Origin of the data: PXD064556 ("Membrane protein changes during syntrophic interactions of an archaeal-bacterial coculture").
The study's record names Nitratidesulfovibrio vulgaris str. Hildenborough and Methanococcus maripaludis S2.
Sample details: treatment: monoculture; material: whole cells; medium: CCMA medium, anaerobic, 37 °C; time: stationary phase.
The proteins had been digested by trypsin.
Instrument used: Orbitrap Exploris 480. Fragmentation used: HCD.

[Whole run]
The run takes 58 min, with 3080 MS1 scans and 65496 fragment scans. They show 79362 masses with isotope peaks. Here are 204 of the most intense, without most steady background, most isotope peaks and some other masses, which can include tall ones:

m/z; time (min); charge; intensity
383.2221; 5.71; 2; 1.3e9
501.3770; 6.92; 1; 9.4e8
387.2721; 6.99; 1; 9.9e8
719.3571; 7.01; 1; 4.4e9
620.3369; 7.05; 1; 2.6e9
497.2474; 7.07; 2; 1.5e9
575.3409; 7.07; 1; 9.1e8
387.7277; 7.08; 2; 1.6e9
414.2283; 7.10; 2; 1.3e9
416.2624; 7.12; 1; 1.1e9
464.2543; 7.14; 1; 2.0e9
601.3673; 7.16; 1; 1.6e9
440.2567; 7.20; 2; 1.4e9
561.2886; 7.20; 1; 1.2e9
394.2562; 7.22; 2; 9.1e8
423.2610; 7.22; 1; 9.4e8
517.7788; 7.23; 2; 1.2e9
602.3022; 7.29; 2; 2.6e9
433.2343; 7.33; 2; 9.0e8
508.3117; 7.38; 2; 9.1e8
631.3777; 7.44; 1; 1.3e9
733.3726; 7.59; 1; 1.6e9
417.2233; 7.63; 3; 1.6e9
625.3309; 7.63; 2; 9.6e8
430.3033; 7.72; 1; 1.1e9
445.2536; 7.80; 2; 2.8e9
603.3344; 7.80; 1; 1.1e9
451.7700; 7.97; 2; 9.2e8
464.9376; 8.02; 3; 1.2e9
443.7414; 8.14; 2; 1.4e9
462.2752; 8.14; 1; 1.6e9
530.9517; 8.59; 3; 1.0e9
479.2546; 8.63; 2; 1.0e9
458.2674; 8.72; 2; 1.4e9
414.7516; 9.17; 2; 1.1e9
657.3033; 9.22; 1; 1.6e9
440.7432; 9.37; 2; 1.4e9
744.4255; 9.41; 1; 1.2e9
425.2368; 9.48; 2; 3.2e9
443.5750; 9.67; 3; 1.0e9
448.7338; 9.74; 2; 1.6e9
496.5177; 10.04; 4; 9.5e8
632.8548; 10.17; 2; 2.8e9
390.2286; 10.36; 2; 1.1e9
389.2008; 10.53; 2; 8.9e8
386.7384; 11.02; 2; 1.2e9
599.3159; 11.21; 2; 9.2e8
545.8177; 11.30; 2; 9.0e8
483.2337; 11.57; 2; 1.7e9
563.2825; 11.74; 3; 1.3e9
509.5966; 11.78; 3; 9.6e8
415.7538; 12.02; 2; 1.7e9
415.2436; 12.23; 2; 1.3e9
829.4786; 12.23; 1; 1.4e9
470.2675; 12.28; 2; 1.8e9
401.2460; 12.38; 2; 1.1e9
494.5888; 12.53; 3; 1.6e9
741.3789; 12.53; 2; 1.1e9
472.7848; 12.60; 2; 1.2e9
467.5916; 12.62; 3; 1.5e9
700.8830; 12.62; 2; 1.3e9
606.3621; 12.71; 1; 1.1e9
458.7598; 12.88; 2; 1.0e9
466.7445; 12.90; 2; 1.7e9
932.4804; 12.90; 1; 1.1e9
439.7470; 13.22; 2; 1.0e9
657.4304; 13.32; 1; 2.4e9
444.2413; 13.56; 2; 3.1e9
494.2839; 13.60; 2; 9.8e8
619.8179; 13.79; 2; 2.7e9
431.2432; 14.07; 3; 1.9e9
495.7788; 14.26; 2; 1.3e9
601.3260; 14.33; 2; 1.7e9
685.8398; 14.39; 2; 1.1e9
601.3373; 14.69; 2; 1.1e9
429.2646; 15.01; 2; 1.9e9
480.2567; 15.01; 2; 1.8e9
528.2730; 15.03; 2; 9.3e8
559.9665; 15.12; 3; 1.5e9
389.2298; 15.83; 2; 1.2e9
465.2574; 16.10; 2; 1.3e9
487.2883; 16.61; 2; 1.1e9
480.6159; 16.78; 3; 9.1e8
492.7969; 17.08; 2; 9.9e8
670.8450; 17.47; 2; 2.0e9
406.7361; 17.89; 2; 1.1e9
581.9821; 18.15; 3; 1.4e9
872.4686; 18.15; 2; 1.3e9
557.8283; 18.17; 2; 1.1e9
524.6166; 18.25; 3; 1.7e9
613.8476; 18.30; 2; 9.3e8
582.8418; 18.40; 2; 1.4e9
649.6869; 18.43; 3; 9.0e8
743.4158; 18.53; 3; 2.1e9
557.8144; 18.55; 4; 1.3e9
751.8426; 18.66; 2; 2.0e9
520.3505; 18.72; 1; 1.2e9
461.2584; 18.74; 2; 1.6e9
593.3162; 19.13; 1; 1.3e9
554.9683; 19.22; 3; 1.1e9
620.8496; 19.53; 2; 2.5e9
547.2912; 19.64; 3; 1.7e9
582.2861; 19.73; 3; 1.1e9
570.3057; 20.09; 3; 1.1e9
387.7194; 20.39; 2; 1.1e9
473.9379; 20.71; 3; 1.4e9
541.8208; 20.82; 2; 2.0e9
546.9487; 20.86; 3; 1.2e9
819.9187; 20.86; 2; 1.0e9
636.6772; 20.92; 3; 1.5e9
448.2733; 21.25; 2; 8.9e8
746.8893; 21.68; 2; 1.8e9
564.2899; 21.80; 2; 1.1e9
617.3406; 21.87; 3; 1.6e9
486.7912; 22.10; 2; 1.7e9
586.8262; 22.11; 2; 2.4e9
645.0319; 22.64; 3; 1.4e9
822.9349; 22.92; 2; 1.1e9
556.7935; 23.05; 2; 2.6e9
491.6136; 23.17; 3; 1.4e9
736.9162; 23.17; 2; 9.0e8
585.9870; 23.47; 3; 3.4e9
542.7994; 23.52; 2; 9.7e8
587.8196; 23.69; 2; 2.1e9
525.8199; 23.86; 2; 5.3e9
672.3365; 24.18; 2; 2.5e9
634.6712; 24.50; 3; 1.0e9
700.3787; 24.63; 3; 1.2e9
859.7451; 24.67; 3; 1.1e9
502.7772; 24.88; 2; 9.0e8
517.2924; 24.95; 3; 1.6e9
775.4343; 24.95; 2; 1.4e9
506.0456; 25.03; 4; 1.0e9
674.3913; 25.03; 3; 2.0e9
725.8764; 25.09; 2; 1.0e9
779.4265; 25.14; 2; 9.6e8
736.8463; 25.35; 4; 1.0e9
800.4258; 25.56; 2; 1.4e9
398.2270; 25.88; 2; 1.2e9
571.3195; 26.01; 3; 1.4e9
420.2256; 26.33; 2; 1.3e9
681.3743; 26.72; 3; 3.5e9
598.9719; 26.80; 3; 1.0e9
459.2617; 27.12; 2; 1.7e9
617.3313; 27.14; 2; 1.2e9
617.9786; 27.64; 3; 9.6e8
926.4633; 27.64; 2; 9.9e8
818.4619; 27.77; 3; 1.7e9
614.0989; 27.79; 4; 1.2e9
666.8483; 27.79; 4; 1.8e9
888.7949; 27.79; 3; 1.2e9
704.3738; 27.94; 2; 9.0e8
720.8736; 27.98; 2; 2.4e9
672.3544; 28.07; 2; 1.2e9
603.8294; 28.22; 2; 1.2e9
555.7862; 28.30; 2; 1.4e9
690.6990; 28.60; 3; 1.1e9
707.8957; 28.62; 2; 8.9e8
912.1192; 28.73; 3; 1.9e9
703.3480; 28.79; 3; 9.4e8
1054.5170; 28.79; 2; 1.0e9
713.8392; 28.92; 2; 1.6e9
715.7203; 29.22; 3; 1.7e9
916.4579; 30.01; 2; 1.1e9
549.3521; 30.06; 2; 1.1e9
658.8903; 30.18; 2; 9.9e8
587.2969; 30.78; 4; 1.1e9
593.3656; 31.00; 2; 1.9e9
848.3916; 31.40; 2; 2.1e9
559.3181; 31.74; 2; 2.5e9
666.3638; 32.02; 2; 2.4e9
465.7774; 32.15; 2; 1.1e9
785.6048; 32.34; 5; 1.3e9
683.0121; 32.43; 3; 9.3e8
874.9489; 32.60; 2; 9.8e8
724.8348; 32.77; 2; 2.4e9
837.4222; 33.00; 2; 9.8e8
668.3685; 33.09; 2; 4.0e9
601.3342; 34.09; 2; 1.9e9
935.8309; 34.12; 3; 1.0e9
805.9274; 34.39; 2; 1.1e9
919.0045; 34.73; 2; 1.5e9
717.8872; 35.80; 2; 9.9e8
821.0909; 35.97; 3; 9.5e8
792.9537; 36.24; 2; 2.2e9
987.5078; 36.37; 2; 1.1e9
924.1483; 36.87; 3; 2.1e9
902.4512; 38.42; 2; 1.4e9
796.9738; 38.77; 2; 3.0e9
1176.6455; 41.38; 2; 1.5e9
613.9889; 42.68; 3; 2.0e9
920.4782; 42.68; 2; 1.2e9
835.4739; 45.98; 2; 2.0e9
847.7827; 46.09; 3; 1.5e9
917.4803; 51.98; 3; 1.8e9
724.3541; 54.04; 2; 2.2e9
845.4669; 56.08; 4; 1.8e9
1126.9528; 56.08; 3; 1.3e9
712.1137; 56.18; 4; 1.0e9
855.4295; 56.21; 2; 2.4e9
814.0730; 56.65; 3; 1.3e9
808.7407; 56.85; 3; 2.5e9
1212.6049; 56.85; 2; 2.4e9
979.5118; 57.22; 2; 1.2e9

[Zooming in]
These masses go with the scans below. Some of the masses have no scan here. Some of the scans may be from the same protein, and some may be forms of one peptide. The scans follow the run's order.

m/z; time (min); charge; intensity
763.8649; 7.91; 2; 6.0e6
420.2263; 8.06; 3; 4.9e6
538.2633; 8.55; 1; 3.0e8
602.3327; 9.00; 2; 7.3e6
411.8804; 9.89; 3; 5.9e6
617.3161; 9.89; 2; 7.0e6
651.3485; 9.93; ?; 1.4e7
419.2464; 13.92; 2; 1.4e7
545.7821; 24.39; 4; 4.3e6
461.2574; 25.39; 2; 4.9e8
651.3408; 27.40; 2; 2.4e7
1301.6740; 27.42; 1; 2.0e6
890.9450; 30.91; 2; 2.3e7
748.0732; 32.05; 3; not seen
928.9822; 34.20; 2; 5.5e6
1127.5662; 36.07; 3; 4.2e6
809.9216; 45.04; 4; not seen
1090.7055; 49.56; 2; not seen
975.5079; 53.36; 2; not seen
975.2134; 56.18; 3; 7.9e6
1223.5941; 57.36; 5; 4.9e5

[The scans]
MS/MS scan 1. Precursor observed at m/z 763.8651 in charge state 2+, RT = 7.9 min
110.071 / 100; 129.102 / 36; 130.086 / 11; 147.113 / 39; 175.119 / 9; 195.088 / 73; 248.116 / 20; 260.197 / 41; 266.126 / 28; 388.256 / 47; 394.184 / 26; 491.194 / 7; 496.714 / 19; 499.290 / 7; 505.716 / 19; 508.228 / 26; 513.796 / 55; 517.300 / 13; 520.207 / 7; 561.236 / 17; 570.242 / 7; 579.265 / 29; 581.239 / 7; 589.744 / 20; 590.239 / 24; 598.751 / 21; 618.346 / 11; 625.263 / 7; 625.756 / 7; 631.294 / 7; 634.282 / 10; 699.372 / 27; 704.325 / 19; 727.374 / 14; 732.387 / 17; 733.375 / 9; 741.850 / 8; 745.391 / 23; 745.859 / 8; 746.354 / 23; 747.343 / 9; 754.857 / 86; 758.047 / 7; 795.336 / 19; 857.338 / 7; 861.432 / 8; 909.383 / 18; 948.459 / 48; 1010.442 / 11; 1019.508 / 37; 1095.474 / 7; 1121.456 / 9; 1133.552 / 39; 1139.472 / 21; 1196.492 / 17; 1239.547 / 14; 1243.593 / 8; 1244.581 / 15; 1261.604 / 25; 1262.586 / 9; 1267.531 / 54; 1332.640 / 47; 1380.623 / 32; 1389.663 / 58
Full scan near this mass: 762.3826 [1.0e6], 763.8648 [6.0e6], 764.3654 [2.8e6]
What it could be:
1. HGAQNASENTEGALK [secure, 99%]
Protein: Methyl-accepting chemotaxis protein (MMP0487, Q6LZY6)
Ion assignments:
- 110.071: imm. H
- 754.857: prec-H2O²⁺
- 195.088: b2
- 1389.663: y14
- 1267.531: b13
- 948.459: y9
- 1332.640: y13
- 388.256: y4
- 260.197: y2
- 147.113: y1
- 1133.552: y11
- 1019.508: y10
- 129.102: y1-H2O
- 1380.623: b14
- 579.265: b6
- 266.126: b3
- 394.184: b4
- 508.228: b5
- 1261.604: y12
- 590.239: b12-NH3²⁺
- 598.751: b12²⁺
- 1139.472: b11
- 589.744: b12-H2O²⁺
- 248.116: b3-H2O
- 795.336: b8
- 496.714: b10-H2O²⁺
- 505.716: b10²⁺
- 909.383: b9
- 1196.492: b12
- 561.236: b11-H2O²⁺
- 732.387: y7
- 1244.581: y12-NH3
- 517.300: y5
- 618.346: y6
- 130.086: y1-NH3
- 1121.456: b11-H2O
- 1243.593: y12-H2O
- 861.432: y8
- 625.263: b13-H2O²⁺
- 499.290: y5-H2O
- 570.242: b11²⁺
- 625.756: b13-NH3²⁺

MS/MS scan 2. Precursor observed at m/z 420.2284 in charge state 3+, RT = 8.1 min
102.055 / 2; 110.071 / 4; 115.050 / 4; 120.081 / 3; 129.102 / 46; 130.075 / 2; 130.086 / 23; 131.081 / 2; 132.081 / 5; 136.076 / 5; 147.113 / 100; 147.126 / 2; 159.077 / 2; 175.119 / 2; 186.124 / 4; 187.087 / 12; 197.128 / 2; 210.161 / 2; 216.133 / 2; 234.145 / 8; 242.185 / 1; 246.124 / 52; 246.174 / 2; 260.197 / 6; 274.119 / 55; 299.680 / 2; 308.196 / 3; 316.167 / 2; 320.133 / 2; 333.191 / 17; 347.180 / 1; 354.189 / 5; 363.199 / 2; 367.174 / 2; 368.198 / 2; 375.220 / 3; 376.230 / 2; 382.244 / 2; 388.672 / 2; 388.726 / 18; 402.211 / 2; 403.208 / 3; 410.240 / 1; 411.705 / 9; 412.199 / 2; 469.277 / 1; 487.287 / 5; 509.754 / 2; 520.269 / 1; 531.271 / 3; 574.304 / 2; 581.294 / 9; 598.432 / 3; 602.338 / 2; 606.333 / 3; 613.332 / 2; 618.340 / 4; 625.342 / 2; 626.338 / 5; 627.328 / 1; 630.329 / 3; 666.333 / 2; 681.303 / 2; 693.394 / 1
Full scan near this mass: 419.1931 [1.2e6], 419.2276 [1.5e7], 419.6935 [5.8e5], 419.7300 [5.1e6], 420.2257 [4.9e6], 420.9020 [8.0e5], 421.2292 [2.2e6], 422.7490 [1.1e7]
What it could be: no reliable match

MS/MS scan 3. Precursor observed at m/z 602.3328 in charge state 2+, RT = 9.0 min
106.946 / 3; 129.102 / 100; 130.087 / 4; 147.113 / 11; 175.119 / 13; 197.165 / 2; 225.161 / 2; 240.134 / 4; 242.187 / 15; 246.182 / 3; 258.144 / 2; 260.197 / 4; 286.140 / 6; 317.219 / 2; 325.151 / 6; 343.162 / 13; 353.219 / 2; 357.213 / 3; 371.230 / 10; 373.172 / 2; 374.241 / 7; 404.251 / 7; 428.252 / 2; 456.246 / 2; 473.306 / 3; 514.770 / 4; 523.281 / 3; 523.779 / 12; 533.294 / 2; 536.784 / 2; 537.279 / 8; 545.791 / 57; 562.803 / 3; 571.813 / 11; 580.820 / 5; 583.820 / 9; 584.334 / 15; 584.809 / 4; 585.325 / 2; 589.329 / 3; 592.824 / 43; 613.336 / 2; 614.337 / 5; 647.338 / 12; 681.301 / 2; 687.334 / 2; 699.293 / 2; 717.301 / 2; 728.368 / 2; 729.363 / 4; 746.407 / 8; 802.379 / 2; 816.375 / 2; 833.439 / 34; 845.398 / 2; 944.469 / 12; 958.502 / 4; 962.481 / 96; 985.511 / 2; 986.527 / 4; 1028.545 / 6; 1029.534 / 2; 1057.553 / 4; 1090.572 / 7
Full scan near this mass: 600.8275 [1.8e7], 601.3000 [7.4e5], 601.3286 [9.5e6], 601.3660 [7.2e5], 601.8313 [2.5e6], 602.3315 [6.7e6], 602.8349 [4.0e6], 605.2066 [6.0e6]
What it could be:
1. IKESVNESAVK [secure, 99%]
Protein: Methyl-accepting chemotaxis protein (MMP0487, Q6LZY6)
Ion assignments:
- 129.102: y1-H2O
- 962.481: y9
- 545.791: y10²⁺
- 833.439: y8
- 242.187: b2
- 343.162: int(VNE)
- 944.469: y9-H2O
- 647.338: y6
- 147.113: y1
- 371.230: b3
- 746.407: y7
- 537.279: y10-NH3²⁺
- 404.251: y4
- 1090.572: y10
- 325.151: int(VNE-H2O)
- 130.087: y1-NH3
- 1057.553: b10
- 246.182: y2
- 533.294: y5
- 225.161: b2-NH3
- 353.219: b3-H2O
- 317.219: y3
- 536.784: y10-H2O²⁺
- 258.144: y5-H2O²⁺

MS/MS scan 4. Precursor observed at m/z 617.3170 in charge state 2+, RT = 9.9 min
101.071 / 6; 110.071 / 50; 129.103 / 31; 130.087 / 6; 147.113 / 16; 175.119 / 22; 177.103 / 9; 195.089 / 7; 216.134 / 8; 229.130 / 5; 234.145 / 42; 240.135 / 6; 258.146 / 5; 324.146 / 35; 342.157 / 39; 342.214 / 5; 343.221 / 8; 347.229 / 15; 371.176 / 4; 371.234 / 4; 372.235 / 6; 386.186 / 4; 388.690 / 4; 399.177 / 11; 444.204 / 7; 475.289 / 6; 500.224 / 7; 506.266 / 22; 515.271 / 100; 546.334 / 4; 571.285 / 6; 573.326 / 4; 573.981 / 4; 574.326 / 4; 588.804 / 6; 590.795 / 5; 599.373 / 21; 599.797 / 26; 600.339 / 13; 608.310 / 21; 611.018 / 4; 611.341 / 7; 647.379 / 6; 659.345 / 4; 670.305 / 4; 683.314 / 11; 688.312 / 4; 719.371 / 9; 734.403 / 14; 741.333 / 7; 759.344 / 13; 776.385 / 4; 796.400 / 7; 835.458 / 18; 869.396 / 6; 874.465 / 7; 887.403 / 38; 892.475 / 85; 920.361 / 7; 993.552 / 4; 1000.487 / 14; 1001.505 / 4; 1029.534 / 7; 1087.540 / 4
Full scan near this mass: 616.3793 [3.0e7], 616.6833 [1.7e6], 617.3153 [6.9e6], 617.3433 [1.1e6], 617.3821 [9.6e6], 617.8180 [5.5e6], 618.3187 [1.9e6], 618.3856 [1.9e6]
What it could be:
1. GFHGTSTAQISK [secure, 99%]
Protein: Transcriptional regulator, TetR Family Member (MMP0799, Q6LZ30)
Ion assignments:
- 515.271: y10²⁺
- 892.475: y9
- 110.071: imm. H
- 234.145: y2
- 342.157: b3
- 887.403: b9
- 324.146: b3-H2O
- 129.103: y1-H2O
- 506.266: y10-H2O²⁺
- 608.310: prec-H2O²⁺
- 835.458: y8
- 147.113: y1
- 347.229: y3
- 1000.487: b10
- 734.403: y7
- 759.344: b8
- 399.177: b4
- 177.103: a2
- 216.134: y2-H2O
- 195.089: int(HG)
- 1029.534: y10
- 500.224: b5
- 444.204: b9²⁺
- 741.333: b8-H2O
- 874.465: y9-H2O
- 475.289: y4
- 588.804: y11²⁺
- 130.087: y1-NH3
- 647.379: y6
- 101.071: imm. Q
- 869.396: b9-H2O
- 688.312: b7

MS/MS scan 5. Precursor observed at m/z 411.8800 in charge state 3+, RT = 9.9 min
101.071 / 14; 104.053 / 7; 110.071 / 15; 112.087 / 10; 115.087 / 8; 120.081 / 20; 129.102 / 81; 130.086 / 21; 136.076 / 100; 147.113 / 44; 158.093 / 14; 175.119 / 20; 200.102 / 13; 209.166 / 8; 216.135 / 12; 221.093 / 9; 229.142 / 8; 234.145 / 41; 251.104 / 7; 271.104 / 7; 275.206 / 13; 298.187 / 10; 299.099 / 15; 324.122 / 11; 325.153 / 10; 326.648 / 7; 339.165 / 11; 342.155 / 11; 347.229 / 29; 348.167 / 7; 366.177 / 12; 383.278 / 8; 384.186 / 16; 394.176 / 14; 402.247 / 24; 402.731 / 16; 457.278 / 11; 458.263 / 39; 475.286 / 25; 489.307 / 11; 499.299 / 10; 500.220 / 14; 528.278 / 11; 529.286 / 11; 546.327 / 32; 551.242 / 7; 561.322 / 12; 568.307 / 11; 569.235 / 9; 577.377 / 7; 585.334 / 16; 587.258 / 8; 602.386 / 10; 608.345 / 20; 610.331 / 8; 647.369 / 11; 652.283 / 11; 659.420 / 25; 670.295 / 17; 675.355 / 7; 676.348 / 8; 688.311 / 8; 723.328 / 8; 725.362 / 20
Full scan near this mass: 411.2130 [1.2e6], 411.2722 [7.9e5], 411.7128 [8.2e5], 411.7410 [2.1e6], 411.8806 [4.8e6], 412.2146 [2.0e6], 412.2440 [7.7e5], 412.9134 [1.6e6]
The same neutral mass as scan 4, in a different charge state and at about the same time. Recurring here: that scan's b3, b5, b7, y1, y2, y3, y4 and y6.
What it could be:
1. GFHGTSTAQISK [secure, 99%]
Protein: Transcriptional regulator, TetR Family Member (MMP0799, Q6LZ30)
Ion assignments:
- 129.102: y1-H2O
- 147.113: y1
- 234.145: y2
- 458.263: y4-NH3
- 546.327: y5
- 347.229: y3
- 475.286: y4
- 130.086: y1-NH3
- 120.081: imm. F
- 670.295: b7-H2O
- 110.071: imm. H
- 500.220: b5
- 101.071: imm. Q
- 216.135: y2-H2O
- 457.278: y4-H2O
- 342.155: b3
- 647.369: y6
- 229.142: y4-H2O²⁺
- 688.311: b7
- 587.258: b6

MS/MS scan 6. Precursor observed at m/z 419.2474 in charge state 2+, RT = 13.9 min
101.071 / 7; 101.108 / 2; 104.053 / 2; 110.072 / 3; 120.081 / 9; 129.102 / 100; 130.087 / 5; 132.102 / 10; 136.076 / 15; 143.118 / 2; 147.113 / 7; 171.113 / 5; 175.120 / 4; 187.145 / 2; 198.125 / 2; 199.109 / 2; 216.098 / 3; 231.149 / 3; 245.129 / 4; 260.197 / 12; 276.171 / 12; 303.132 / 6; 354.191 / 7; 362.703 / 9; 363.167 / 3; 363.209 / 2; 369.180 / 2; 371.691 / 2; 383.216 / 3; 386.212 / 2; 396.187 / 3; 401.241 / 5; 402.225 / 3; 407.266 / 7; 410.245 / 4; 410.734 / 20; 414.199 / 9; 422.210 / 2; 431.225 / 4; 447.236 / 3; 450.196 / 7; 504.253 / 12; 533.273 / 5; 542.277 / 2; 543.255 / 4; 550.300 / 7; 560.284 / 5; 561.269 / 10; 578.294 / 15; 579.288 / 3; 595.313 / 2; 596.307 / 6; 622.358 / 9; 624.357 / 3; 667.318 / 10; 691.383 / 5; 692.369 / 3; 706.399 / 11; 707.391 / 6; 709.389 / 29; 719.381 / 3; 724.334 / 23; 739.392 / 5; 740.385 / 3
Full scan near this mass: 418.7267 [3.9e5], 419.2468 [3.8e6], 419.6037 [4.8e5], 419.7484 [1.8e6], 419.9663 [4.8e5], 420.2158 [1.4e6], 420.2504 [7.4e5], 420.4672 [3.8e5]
What it could be:
1. KSSQFKI [secure, 99%]
Protein: Methyl-accepting chemotaxis protein (MMP0487, Q6LZY6)
Ion assignments:
- 709.389: y6
- 410.734: prec-NH3²⁺
- 578.294: b5
- 260.197: y2
- 561.269: b5-NH3
- 132.102: y1
- 120.081: imm. F
- 414.199: b4-NH3
- 622.358: y5
- 101.071: imm. Q
- 407.266: y3
- 450.196: int(SSQF)
- 550.300: a5
- 303.132: int(SSQ)
- 560.284: b5-H2O
- 691.383: y6-H2O
- 410.245: prec-H2O²⁺
- 431.225: b4
- 363.167: int(SQF)
- 692.369: y6-NH3
- 198.125: b2-H2O
- 101.108: a1
- 199.109: b2-NH3

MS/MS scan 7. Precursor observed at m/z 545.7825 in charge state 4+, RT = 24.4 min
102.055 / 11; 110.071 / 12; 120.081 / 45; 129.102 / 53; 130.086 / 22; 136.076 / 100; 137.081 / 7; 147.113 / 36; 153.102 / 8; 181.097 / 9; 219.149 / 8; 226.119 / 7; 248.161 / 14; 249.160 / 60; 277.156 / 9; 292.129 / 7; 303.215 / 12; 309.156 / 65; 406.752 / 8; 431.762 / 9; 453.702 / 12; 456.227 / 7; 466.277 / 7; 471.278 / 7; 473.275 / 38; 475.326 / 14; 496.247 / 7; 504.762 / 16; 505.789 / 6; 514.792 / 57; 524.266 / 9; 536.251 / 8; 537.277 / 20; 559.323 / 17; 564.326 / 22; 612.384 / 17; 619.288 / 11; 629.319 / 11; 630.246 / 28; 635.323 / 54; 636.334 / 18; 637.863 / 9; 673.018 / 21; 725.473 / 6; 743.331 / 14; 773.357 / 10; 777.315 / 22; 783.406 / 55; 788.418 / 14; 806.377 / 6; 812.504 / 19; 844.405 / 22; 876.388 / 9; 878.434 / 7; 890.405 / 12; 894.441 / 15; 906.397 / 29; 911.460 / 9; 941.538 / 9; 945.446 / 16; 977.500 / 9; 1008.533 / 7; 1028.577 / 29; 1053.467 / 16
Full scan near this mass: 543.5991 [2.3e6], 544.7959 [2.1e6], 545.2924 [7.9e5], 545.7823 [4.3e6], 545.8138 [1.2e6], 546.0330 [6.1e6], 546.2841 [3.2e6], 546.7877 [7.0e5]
What it could be:
1. YIDRNEDFVSESIHSLKK [secure, 99%]
Protein: Coenzyme F420:L-glutamate ligase-like domain-containing protein (MMP1664, Q6LWP5)
Ion assignments:
- 136.076: imm. Y
- 249.160: a2
- 514.792: y9²⁺
- 635.323: y16³⁺
- 129.102: y1-H2O
- 120.081: imm. F
- 147.113: y1
- 906.397: b7
- 1028.577: y9
- 564.326: y10²⁺
- 130.086: y1-NH3
- 673.018: y17³⁺
- 812.504: y7
- 612.384: y5
- 1053.467: b8
- 475.326: y4
- 453.702: b7²⁺
- 110.071: imm. H
- 102.055: imm. E
- 773.357: b6-H2O
- 941.538: y8
- 637.863: y11²⁺
- 277.156: b2
- 406.752: y7²⁺
- 471.278: y8²⁺
- 137.081: imm. Y isotope
- 466.277: int(HSLK)
- 505.789: y9-H2O²⁺
- 725.473: y6

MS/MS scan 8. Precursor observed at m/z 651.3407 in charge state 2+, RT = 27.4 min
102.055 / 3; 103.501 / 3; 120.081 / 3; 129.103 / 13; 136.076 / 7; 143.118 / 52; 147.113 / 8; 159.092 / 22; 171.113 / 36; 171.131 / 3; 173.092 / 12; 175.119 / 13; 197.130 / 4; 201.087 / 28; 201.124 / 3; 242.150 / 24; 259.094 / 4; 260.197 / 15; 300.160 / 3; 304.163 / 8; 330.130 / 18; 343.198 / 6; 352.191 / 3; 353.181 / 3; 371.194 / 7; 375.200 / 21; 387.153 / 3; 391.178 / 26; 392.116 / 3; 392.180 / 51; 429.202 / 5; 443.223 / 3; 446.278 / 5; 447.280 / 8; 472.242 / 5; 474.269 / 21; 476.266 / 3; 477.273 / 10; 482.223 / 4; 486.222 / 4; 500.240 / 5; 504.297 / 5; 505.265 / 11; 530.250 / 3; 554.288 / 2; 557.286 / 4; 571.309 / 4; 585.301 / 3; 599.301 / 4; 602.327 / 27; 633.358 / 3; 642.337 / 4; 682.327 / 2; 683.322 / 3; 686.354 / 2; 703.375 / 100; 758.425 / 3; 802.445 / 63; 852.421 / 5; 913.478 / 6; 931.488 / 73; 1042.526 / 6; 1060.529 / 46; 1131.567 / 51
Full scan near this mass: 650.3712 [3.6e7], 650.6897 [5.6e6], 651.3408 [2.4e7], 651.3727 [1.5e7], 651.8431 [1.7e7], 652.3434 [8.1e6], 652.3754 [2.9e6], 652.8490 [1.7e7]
What it could be:
1. GIAEEVTQVAER [secure, 99%]
Protein: Methyl-accepting chemotaxis protein (MMP0487, Q6LZY6)
Ion assignments:
- 703.375: y6
- 931.488: y8
- 802.445: y7
- 143.118: a2
- 1131.567: y10
- 1060.529: y9
- 171.113: b2
- 201.087: int(AE)
- 602.327: y5
- 242.150: b3
- 474.269: y4
- 375.200: y3
- 330.130: int(AEE)
- 175.119: y1
- 173.092: int(AE-CO)
- 304.163: y2
- 371.194: b4
- 343.198: a4
- 913.478: y8-H2O
- 1042.526: y9-H2O
- 472.242: a5
- 429.202: int(AEEV)
- 500.240: b5
- 599.301: b6
- 259.094: int(EE)
- 642.337: prec-H2O²⁺
- 482.223: b5-H2O
- 571.309: a6
- 557.286: y10-H2O²⁺
- 201.124: int(VT)
- 102.055: imm. E
- 353.181: b4-H2O
- 585.301: y5-NH3
- 352.191: y6²⁺
- 686.354: y6-NH3

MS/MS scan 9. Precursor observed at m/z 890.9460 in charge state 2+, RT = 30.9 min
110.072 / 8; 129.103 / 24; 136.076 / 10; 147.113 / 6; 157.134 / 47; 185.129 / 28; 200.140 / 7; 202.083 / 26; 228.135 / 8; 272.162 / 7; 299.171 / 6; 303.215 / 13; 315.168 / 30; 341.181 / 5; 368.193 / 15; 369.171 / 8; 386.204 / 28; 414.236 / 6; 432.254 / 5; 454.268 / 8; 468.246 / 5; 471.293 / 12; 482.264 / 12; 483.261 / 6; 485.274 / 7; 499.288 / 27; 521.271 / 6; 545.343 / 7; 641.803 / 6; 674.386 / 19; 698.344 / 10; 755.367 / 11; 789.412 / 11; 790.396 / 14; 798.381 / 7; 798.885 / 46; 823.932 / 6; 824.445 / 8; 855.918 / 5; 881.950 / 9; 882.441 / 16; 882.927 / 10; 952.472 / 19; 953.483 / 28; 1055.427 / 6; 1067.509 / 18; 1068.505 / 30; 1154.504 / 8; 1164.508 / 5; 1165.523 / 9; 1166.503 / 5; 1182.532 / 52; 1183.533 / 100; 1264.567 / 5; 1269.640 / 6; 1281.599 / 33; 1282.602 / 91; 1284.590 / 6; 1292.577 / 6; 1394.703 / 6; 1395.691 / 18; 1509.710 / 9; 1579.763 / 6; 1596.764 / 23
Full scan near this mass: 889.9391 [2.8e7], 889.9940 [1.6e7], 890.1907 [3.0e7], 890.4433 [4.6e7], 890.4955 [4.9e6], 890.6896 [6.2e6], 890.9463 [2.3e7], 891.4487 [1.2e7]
What it could be: unidentified

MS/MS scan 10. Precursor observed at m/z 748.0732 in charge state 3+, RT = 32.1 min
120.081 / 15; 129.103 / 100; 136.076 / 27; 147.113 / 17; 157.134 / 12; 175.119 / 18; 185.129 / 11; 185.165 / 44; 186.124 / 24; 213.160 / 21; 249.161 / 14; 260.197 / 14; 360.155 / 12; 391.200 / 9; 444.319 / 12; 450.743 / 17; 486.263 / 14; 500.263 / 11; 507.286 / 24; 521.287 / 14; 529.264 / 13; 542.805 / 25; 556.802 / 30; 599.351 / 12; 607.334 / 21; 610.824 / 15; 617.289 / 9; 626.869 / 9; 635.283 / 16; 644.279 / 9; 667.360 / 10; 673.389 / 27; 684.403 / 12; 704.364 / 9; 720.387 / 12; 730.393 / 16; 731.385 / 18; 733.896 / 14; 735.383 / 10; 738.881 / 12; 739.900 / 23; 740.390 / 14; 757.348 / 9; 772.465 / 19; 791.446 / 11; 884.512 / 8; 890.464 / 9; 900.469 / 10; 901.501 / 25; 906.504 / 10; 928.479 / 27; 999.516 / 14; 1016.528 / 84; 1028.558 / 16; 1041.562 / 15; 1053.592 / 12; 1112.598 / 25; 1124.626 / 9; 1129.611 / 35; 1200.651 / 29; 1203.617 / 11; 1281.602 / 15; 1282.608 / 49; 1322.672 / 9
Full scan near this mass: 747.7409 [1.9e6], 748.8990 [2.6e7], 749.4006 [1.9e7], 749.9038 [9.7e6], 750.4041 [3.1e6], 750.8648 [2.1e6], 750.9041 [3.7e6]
What it could be:
1. GKDEVDKGVIAIDEVNDALLK selected as M+1 [secure, 99%]
Protein: Methyl-accepting chemotaxis protein (MMP0487, Q6LZY6)
Ion assignments:
- 129.103: y1-H2O
- 1016.528: y9
- 185.165: int(VI-CO)
- 1129.611: y10
- 556.802: b11²⁺
- 1200.651: y11
- 673.389: y6
- 928.479: b9
- 901.501: y8
- 1112.598: b11
- 186.124: b2
- 213.160: int(VI)
- 772.465: y7
- 147.113: y1
- 1028.558: y19²⁺
- 1041.562: b10
- 521.287: b10²⁺
- 260.197: y2
- 529.264: b5
- 444.319: y4
- 157.134: int(IA-CO)
- 185.129: int(IA)
- 906.504: y17²⁺
- 735.383: b14²⁺

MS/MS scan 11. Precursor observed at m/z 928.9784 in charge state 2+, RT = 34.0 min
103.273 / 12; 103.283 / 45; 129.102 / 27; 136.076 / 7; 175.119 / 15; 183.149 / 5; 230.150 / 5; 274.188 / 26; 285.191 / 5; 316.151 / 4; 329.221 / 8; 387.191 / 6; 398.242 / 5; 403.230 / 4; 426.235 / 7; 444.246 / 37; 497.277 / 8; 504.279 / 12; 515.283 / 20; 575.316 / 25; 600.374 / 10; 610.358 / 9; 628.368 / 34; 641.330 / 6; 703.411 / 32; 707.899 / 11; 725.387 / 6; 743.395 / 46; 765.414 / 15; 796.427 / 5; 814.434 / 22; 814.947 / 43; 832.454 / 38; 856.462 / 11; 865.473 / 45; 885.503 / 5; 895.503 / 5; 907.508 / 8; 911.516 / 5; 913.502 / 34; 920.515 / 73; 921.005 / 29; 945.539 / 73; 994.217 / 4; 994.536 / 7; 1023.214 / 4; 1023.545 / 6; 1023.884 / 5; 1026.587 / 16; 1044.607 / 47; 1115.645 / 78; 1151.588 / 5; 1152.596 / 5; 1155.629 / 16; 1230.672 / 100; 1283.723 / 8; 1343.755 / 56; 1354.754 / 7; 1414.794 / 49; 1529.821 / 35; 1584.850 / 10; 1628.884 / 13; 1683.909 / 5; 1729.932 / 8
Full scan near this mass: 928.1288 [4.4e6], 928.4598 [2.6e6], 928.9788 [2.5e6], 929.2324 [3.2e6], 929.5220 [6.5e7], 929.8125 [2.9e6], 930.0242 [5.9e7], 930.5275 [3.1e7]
What it could be:
1. TVGELSPDMILGKPEDR [uncertain, 60%]
Protein: Uncharacterized protein (HNP94_001046, A0A7J9S7D5), if the peptide is right
Ion assignments:
- 814.434: y7
- 175.119: y1
- 387.191: b4
- 796.427: y7-H2O
- 230.150: a3
Looks chimeric with: KTVDALDAVLEKATEVR [z=2] - y2 274.188, b3 329.221, y3 403.230, b4 444.246, y4 504.279, b5 515.283, y5 575.316, b6 628.368, y6 703.411, b7 743.395, y7 832.454, b9 913.502, y8 945.539, b10 1026.587, y9 1044.607, y10 1115.645, b11 1155.629, y11 1230.672, b12 1283.723, y12 1343.755, b13 1354.754, y13 1414.794, y14 1529.821, b15 1584.850, y15 1628.884, b16 1683.909, y16 1729.932

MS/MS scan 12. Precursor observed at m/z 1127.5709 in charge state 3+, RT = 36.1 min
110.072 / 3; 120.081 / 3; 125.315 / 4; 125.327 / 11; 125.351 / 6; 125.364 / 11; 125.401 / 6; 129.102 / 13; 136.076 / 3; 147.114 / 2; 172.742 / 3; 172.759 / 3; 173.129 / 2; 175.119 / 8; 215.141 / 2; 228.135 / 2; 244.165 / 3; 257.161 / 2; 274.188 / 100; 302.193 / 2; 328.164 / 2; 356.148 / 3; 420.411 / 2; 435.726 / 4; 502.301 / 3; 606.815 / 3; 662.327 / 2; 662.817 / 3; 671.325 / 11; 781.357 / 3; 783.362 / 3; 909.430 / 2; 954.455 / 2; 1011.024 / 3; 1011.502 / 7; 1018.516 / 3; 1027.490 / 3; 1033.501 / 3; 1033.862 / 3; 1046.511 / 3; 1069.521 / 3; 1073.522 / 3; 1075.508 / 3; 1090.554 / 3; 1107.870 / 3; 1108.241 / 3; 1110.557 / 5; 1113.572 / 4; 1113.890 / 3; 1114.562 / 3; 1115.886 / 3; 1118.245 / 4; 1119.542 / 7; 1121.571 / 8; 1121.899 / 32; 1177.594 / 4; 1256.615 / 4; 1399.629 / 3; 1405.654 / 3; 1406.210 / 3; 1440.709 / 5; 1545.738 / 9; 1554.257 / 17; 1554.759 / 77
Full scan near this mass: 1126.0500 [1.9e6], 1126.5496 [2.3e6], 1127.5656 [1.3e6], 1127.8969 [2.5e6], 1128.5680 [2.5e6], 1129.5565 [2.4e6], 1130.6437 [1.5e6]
What it could be: unknown

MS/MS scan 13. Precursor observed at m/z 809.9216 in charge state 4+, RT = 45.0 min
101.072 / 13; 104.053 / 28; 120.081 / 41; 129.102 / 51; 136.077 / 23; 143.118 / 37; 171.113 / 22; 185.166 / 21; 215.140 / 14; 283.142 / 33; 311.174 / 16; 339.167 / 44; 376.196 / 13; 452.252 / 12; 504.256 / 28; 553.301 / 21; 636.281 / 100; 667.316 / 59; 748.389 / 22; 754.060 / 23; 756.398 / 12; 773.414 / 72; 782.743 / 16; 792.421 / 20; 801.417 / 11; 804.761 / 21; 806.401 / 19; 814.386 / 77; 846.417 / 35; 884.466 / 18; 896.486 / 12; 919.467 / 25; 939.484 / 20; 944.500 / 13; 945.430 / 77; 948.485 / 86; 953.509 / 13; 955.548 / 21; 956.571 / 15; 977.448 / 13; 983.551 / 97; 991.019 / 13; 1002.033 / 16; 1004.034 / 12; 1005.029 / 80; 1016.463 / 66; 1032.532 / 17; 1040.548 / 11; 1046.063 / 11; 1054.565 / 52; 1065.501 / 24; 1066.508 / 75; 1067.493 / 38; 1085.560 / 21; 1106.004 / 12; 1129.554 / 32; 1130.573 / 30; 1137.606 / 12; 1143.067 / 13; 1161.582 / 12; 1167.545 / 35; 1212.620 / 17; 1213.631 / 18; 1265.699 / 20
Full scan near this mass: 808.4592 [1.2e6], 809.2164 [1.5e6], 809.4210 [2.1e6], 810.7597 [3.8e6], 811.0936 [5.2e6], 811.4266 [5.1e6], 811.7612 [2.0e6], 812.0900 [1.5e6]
What it could be:
1. LVDDGIKNEEVKELPSELVIAMFYQNSR [probable, 90%]
Protein: Transcriptional regulator, TetR Family Member (MMP0799, Q6LZ30)
Ion assignments:
- 948.485: b17²⁺
- 1005.029: b18²⁺
- 814.386: y6
- 945.430: y7
- 1016.463: y8
- 667.316: y5
- 1054.565: b19²⁺
- 120.081: imm. F
- 1129.554: y9
- 104.053: imm. M
- 504.256: y4
- 136.077: imm. Y
- 185.166: a2
- 939.484: b17-H2O²⁺
- 884.466: y15²⁺
- 1213.631: b11 isotope
- 1212.620: b11
- 376.196: y3
- 101.072: imm. Q
- 1137.606: b21-H2O²⁺
- 1004.034: y17-H2O²⁺
- 1046.063: b19-NH3²⁺

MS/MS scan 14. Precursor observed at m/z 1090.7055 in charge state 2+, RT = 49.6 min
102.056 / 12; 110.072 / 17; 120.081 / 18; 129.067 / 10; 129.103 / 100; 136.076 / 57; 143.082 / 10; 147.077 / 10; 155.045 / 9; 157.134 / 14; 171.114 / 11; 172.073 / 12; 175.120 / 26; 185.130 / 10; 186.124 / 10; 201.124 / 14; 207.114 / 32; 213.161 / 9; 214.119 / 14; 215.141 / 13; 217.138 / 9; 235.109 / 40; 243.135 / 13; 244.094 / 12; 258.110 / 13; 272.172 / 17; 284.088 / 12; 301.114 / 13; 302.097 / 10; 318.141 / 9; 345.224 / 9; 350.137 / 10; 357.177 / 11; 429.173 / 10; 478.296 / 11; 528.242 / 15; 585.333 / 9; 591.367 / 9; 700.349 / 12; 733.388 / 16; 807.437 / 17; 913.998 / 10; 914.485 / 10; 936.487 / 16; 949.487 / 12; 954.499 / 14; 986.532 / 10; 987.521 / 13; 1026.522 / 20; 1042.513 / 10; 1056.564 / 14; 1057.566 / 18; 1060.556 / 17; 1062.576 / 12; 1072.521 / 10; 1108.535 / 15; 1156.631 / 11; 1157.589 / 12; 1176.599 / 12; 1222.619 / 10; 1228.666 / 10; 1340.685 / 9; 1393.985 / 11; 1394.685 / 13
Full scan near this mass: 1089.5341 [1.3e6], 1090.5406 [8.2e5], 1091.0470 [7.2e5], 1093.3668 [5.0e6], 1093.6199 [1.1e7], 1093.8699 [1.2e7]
What it could be: not identified

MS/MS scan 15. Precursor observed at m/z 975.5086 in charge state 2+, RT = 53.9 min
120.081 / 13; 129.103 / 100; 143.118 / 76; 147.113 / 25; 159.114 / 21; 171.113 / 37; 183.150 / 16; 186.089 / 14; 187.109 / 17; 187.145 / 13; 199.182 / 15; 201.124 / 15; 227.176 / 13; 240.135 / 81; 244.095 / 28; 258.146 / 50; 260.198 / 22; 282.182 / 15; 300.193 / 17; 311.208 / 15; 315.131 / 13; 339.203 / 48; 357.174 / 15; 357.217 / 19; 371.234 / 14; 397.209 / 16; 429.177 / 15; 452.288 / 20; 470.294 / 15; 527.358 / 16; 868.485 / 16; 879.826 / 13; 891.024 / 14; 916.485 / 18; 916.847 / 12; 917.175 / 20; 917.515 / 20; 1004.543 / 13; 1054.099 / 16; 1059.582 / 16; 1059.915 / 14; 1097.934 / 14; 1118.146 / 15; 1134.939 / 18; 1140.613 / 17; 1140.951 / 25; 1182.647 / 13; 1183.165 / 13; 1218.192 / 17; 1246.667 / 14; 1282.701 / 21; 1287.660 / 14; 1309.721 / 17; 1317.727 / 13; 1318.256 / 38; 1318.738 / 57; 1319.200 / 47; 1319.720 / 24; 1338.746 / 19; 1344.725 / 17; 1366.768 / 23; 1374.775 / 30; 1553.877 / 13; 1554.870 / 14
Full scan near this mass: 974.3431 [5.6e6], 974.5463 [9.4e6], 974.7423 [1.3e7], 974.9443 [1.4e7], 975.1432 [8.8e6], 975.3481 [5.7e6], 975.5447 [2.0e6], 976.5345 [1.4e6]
What it could be: not identified

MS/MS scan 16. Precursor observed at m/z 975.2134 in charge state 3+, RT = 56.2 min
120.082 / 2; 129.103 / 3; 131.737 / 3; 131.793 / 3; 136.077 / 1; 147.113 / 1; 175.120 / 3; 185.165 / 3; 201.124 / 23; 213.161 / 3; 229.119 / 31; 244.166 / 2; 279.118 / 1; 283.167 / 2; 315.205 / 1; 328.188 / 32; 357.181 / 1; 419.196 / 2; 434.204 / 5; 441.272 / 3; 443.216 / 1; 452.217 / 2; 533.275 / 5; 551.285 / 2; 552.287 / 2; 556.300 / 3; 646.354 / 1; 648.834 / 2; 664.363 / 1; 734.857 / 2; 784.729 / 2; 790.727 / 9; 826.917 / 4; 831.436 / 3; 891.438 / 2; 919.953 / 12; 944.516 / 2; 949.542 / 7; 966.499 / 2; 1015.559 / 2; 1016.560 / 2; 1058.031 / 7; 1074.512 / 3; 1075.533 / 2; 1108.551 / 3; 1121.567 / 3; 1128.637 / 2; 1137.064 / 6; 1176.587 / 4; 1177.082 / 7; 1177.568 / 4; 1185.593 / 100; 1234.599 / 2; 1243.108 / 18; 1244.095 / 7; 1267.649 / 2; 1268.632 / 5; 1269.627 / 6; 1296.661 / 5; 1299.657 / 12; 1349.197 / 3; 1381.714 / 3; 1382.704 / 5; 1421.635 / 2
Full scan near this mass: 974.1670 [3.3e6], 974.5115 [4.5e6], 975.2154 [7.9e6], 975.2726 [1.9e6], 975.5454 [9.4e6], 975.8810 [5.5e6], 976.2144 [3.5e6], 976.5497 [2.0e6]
What it could be:
1. INEVTGLIKDIAEQTGLLALNASIEAAR [probable, 90%]
Protein: Methyl-accepting chemotaxis protein (MMP0487, Q6LZY6)
Ion assignments:
- 831.436: y8
- 175.120: y1
- 1016.560: y10 isotope
- 944.516: y9
- 1015.559: y10
- 1128.637: y11
- 646.354: y6
- 357.181: b3

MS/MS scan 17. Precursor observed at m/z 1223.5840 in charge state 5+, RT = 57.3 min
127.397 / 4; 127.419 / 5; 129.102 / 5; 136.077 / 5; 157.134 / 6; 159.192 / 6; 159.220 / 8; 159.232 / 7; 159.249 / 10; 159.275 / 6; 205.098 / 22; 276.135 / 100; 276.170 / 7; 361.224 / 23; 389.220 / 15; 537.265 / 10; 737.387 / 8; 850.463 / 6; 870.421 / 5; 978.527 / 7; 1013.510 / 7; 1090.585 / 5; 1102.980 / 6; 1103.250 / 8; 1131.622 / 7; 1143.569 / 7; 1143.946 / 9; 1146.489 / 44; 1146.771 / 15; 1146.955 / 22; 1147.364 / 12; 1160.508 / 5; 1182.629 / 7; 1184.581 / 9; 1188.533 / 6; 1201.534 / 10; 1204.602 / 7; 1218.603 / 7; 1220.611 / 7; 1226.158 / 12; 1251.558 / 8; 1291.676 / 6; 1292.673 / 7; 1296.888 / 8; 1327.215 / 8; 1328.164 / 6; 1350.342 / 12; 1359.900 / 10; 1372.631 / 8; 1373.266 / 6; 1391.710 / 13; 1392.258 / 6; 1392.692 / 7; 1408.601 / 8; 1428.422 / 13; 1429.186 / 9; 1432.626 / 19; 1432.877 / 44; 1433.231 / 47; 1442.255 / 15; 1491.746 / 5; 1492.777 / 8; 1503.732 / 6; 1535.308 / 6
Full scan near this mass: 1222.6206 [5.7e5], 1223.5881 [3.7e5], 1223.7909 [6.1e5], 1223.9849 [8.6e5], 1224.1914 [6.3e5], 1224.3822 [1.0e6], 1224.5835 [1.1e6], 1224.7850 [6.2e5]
What it could be: no reliable match

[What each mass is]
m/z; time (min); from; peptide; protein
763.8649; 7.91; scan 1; HGAQNASENTEGALK; Methyl-accepting chemotaxis protein (Q6LZY6)
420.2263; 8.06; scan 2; no label; -
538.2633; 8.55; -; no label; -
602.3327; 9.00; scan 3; IKESVNESAVK; Methyl-accepting chemotaxis protein (Q6LZY6)
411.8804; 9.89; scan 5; GFHGTSTAQISK; Transcriptional regulator, TetR Family Member (Q6LZ30)
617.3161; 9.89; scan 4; GFHGTSTAQISK; Transcriptional regulator, TetR Family Member (Q6LZ30)
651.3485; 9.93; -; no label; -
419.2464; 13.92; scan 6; KSSQFKI; Methyl-accepting chemotaxis protein (Q6LZY6)
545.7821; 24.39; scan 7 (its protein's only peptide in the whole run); YIDRNEDFVSESIHSLKK; Coenzyme F420:L-glutamate ligase-like domain-containing protein (Q6LWP5) (rests on one peptide)
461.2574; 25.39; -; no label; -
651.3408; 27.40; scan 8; GIAEEVTQVAER; Methyl-accepting chemotaxis protein (Q6LZY6)
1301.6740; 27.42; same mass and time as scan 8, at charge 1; GIAEEVTQVAER; Methyl-accepting chemotaxis protein (Q6LZY6)
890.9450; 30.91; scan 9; no label; -
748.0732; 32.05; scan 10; GKDEVDKGVIAIDEVNDALLK selected as M+1; Methyl-accepting chemotaxis protein (Q6LZY6)
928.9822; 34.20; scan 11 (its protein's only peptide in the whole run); TVGELSPDMILGKPEDR (uncertain); Uncharacterized protein (A0A7J9S7D5), if the peptide is right (rests on one peptide)
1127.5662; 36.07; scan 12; no label; -
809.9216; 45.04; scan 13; LVDDGIKNEEVKELPSELVIAMFYQNSR; Transcriptional regulator, TetR Family Member (Q6LZ30)
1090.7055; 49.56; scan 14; no label; -
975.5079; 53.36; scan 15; no label; -
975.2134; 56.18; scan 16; INEVTGLIKDIAEQTGLLALNASIEAAR; Methyl-accepting chemotaxis protein (Q6LZY6)
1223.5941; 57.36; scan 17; no label; -

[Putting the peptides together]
- Scans 1, 3, 6, 8, 10 and 16: 6 peptides of Methyl-accepting chemotaxis protein (MMP0487, Q6LZY6). These scans cover residues 545-572, 622-653, 659-673, 708-719 and 723-729 of its 729 residues.
- Scans 4, 5 and 13: 2 peptides of Transcriptional regulator, TetR Family Member (MMP0799, Q6LZ30). These scans cover residues 24-35 and 132-159 of its 192 residues.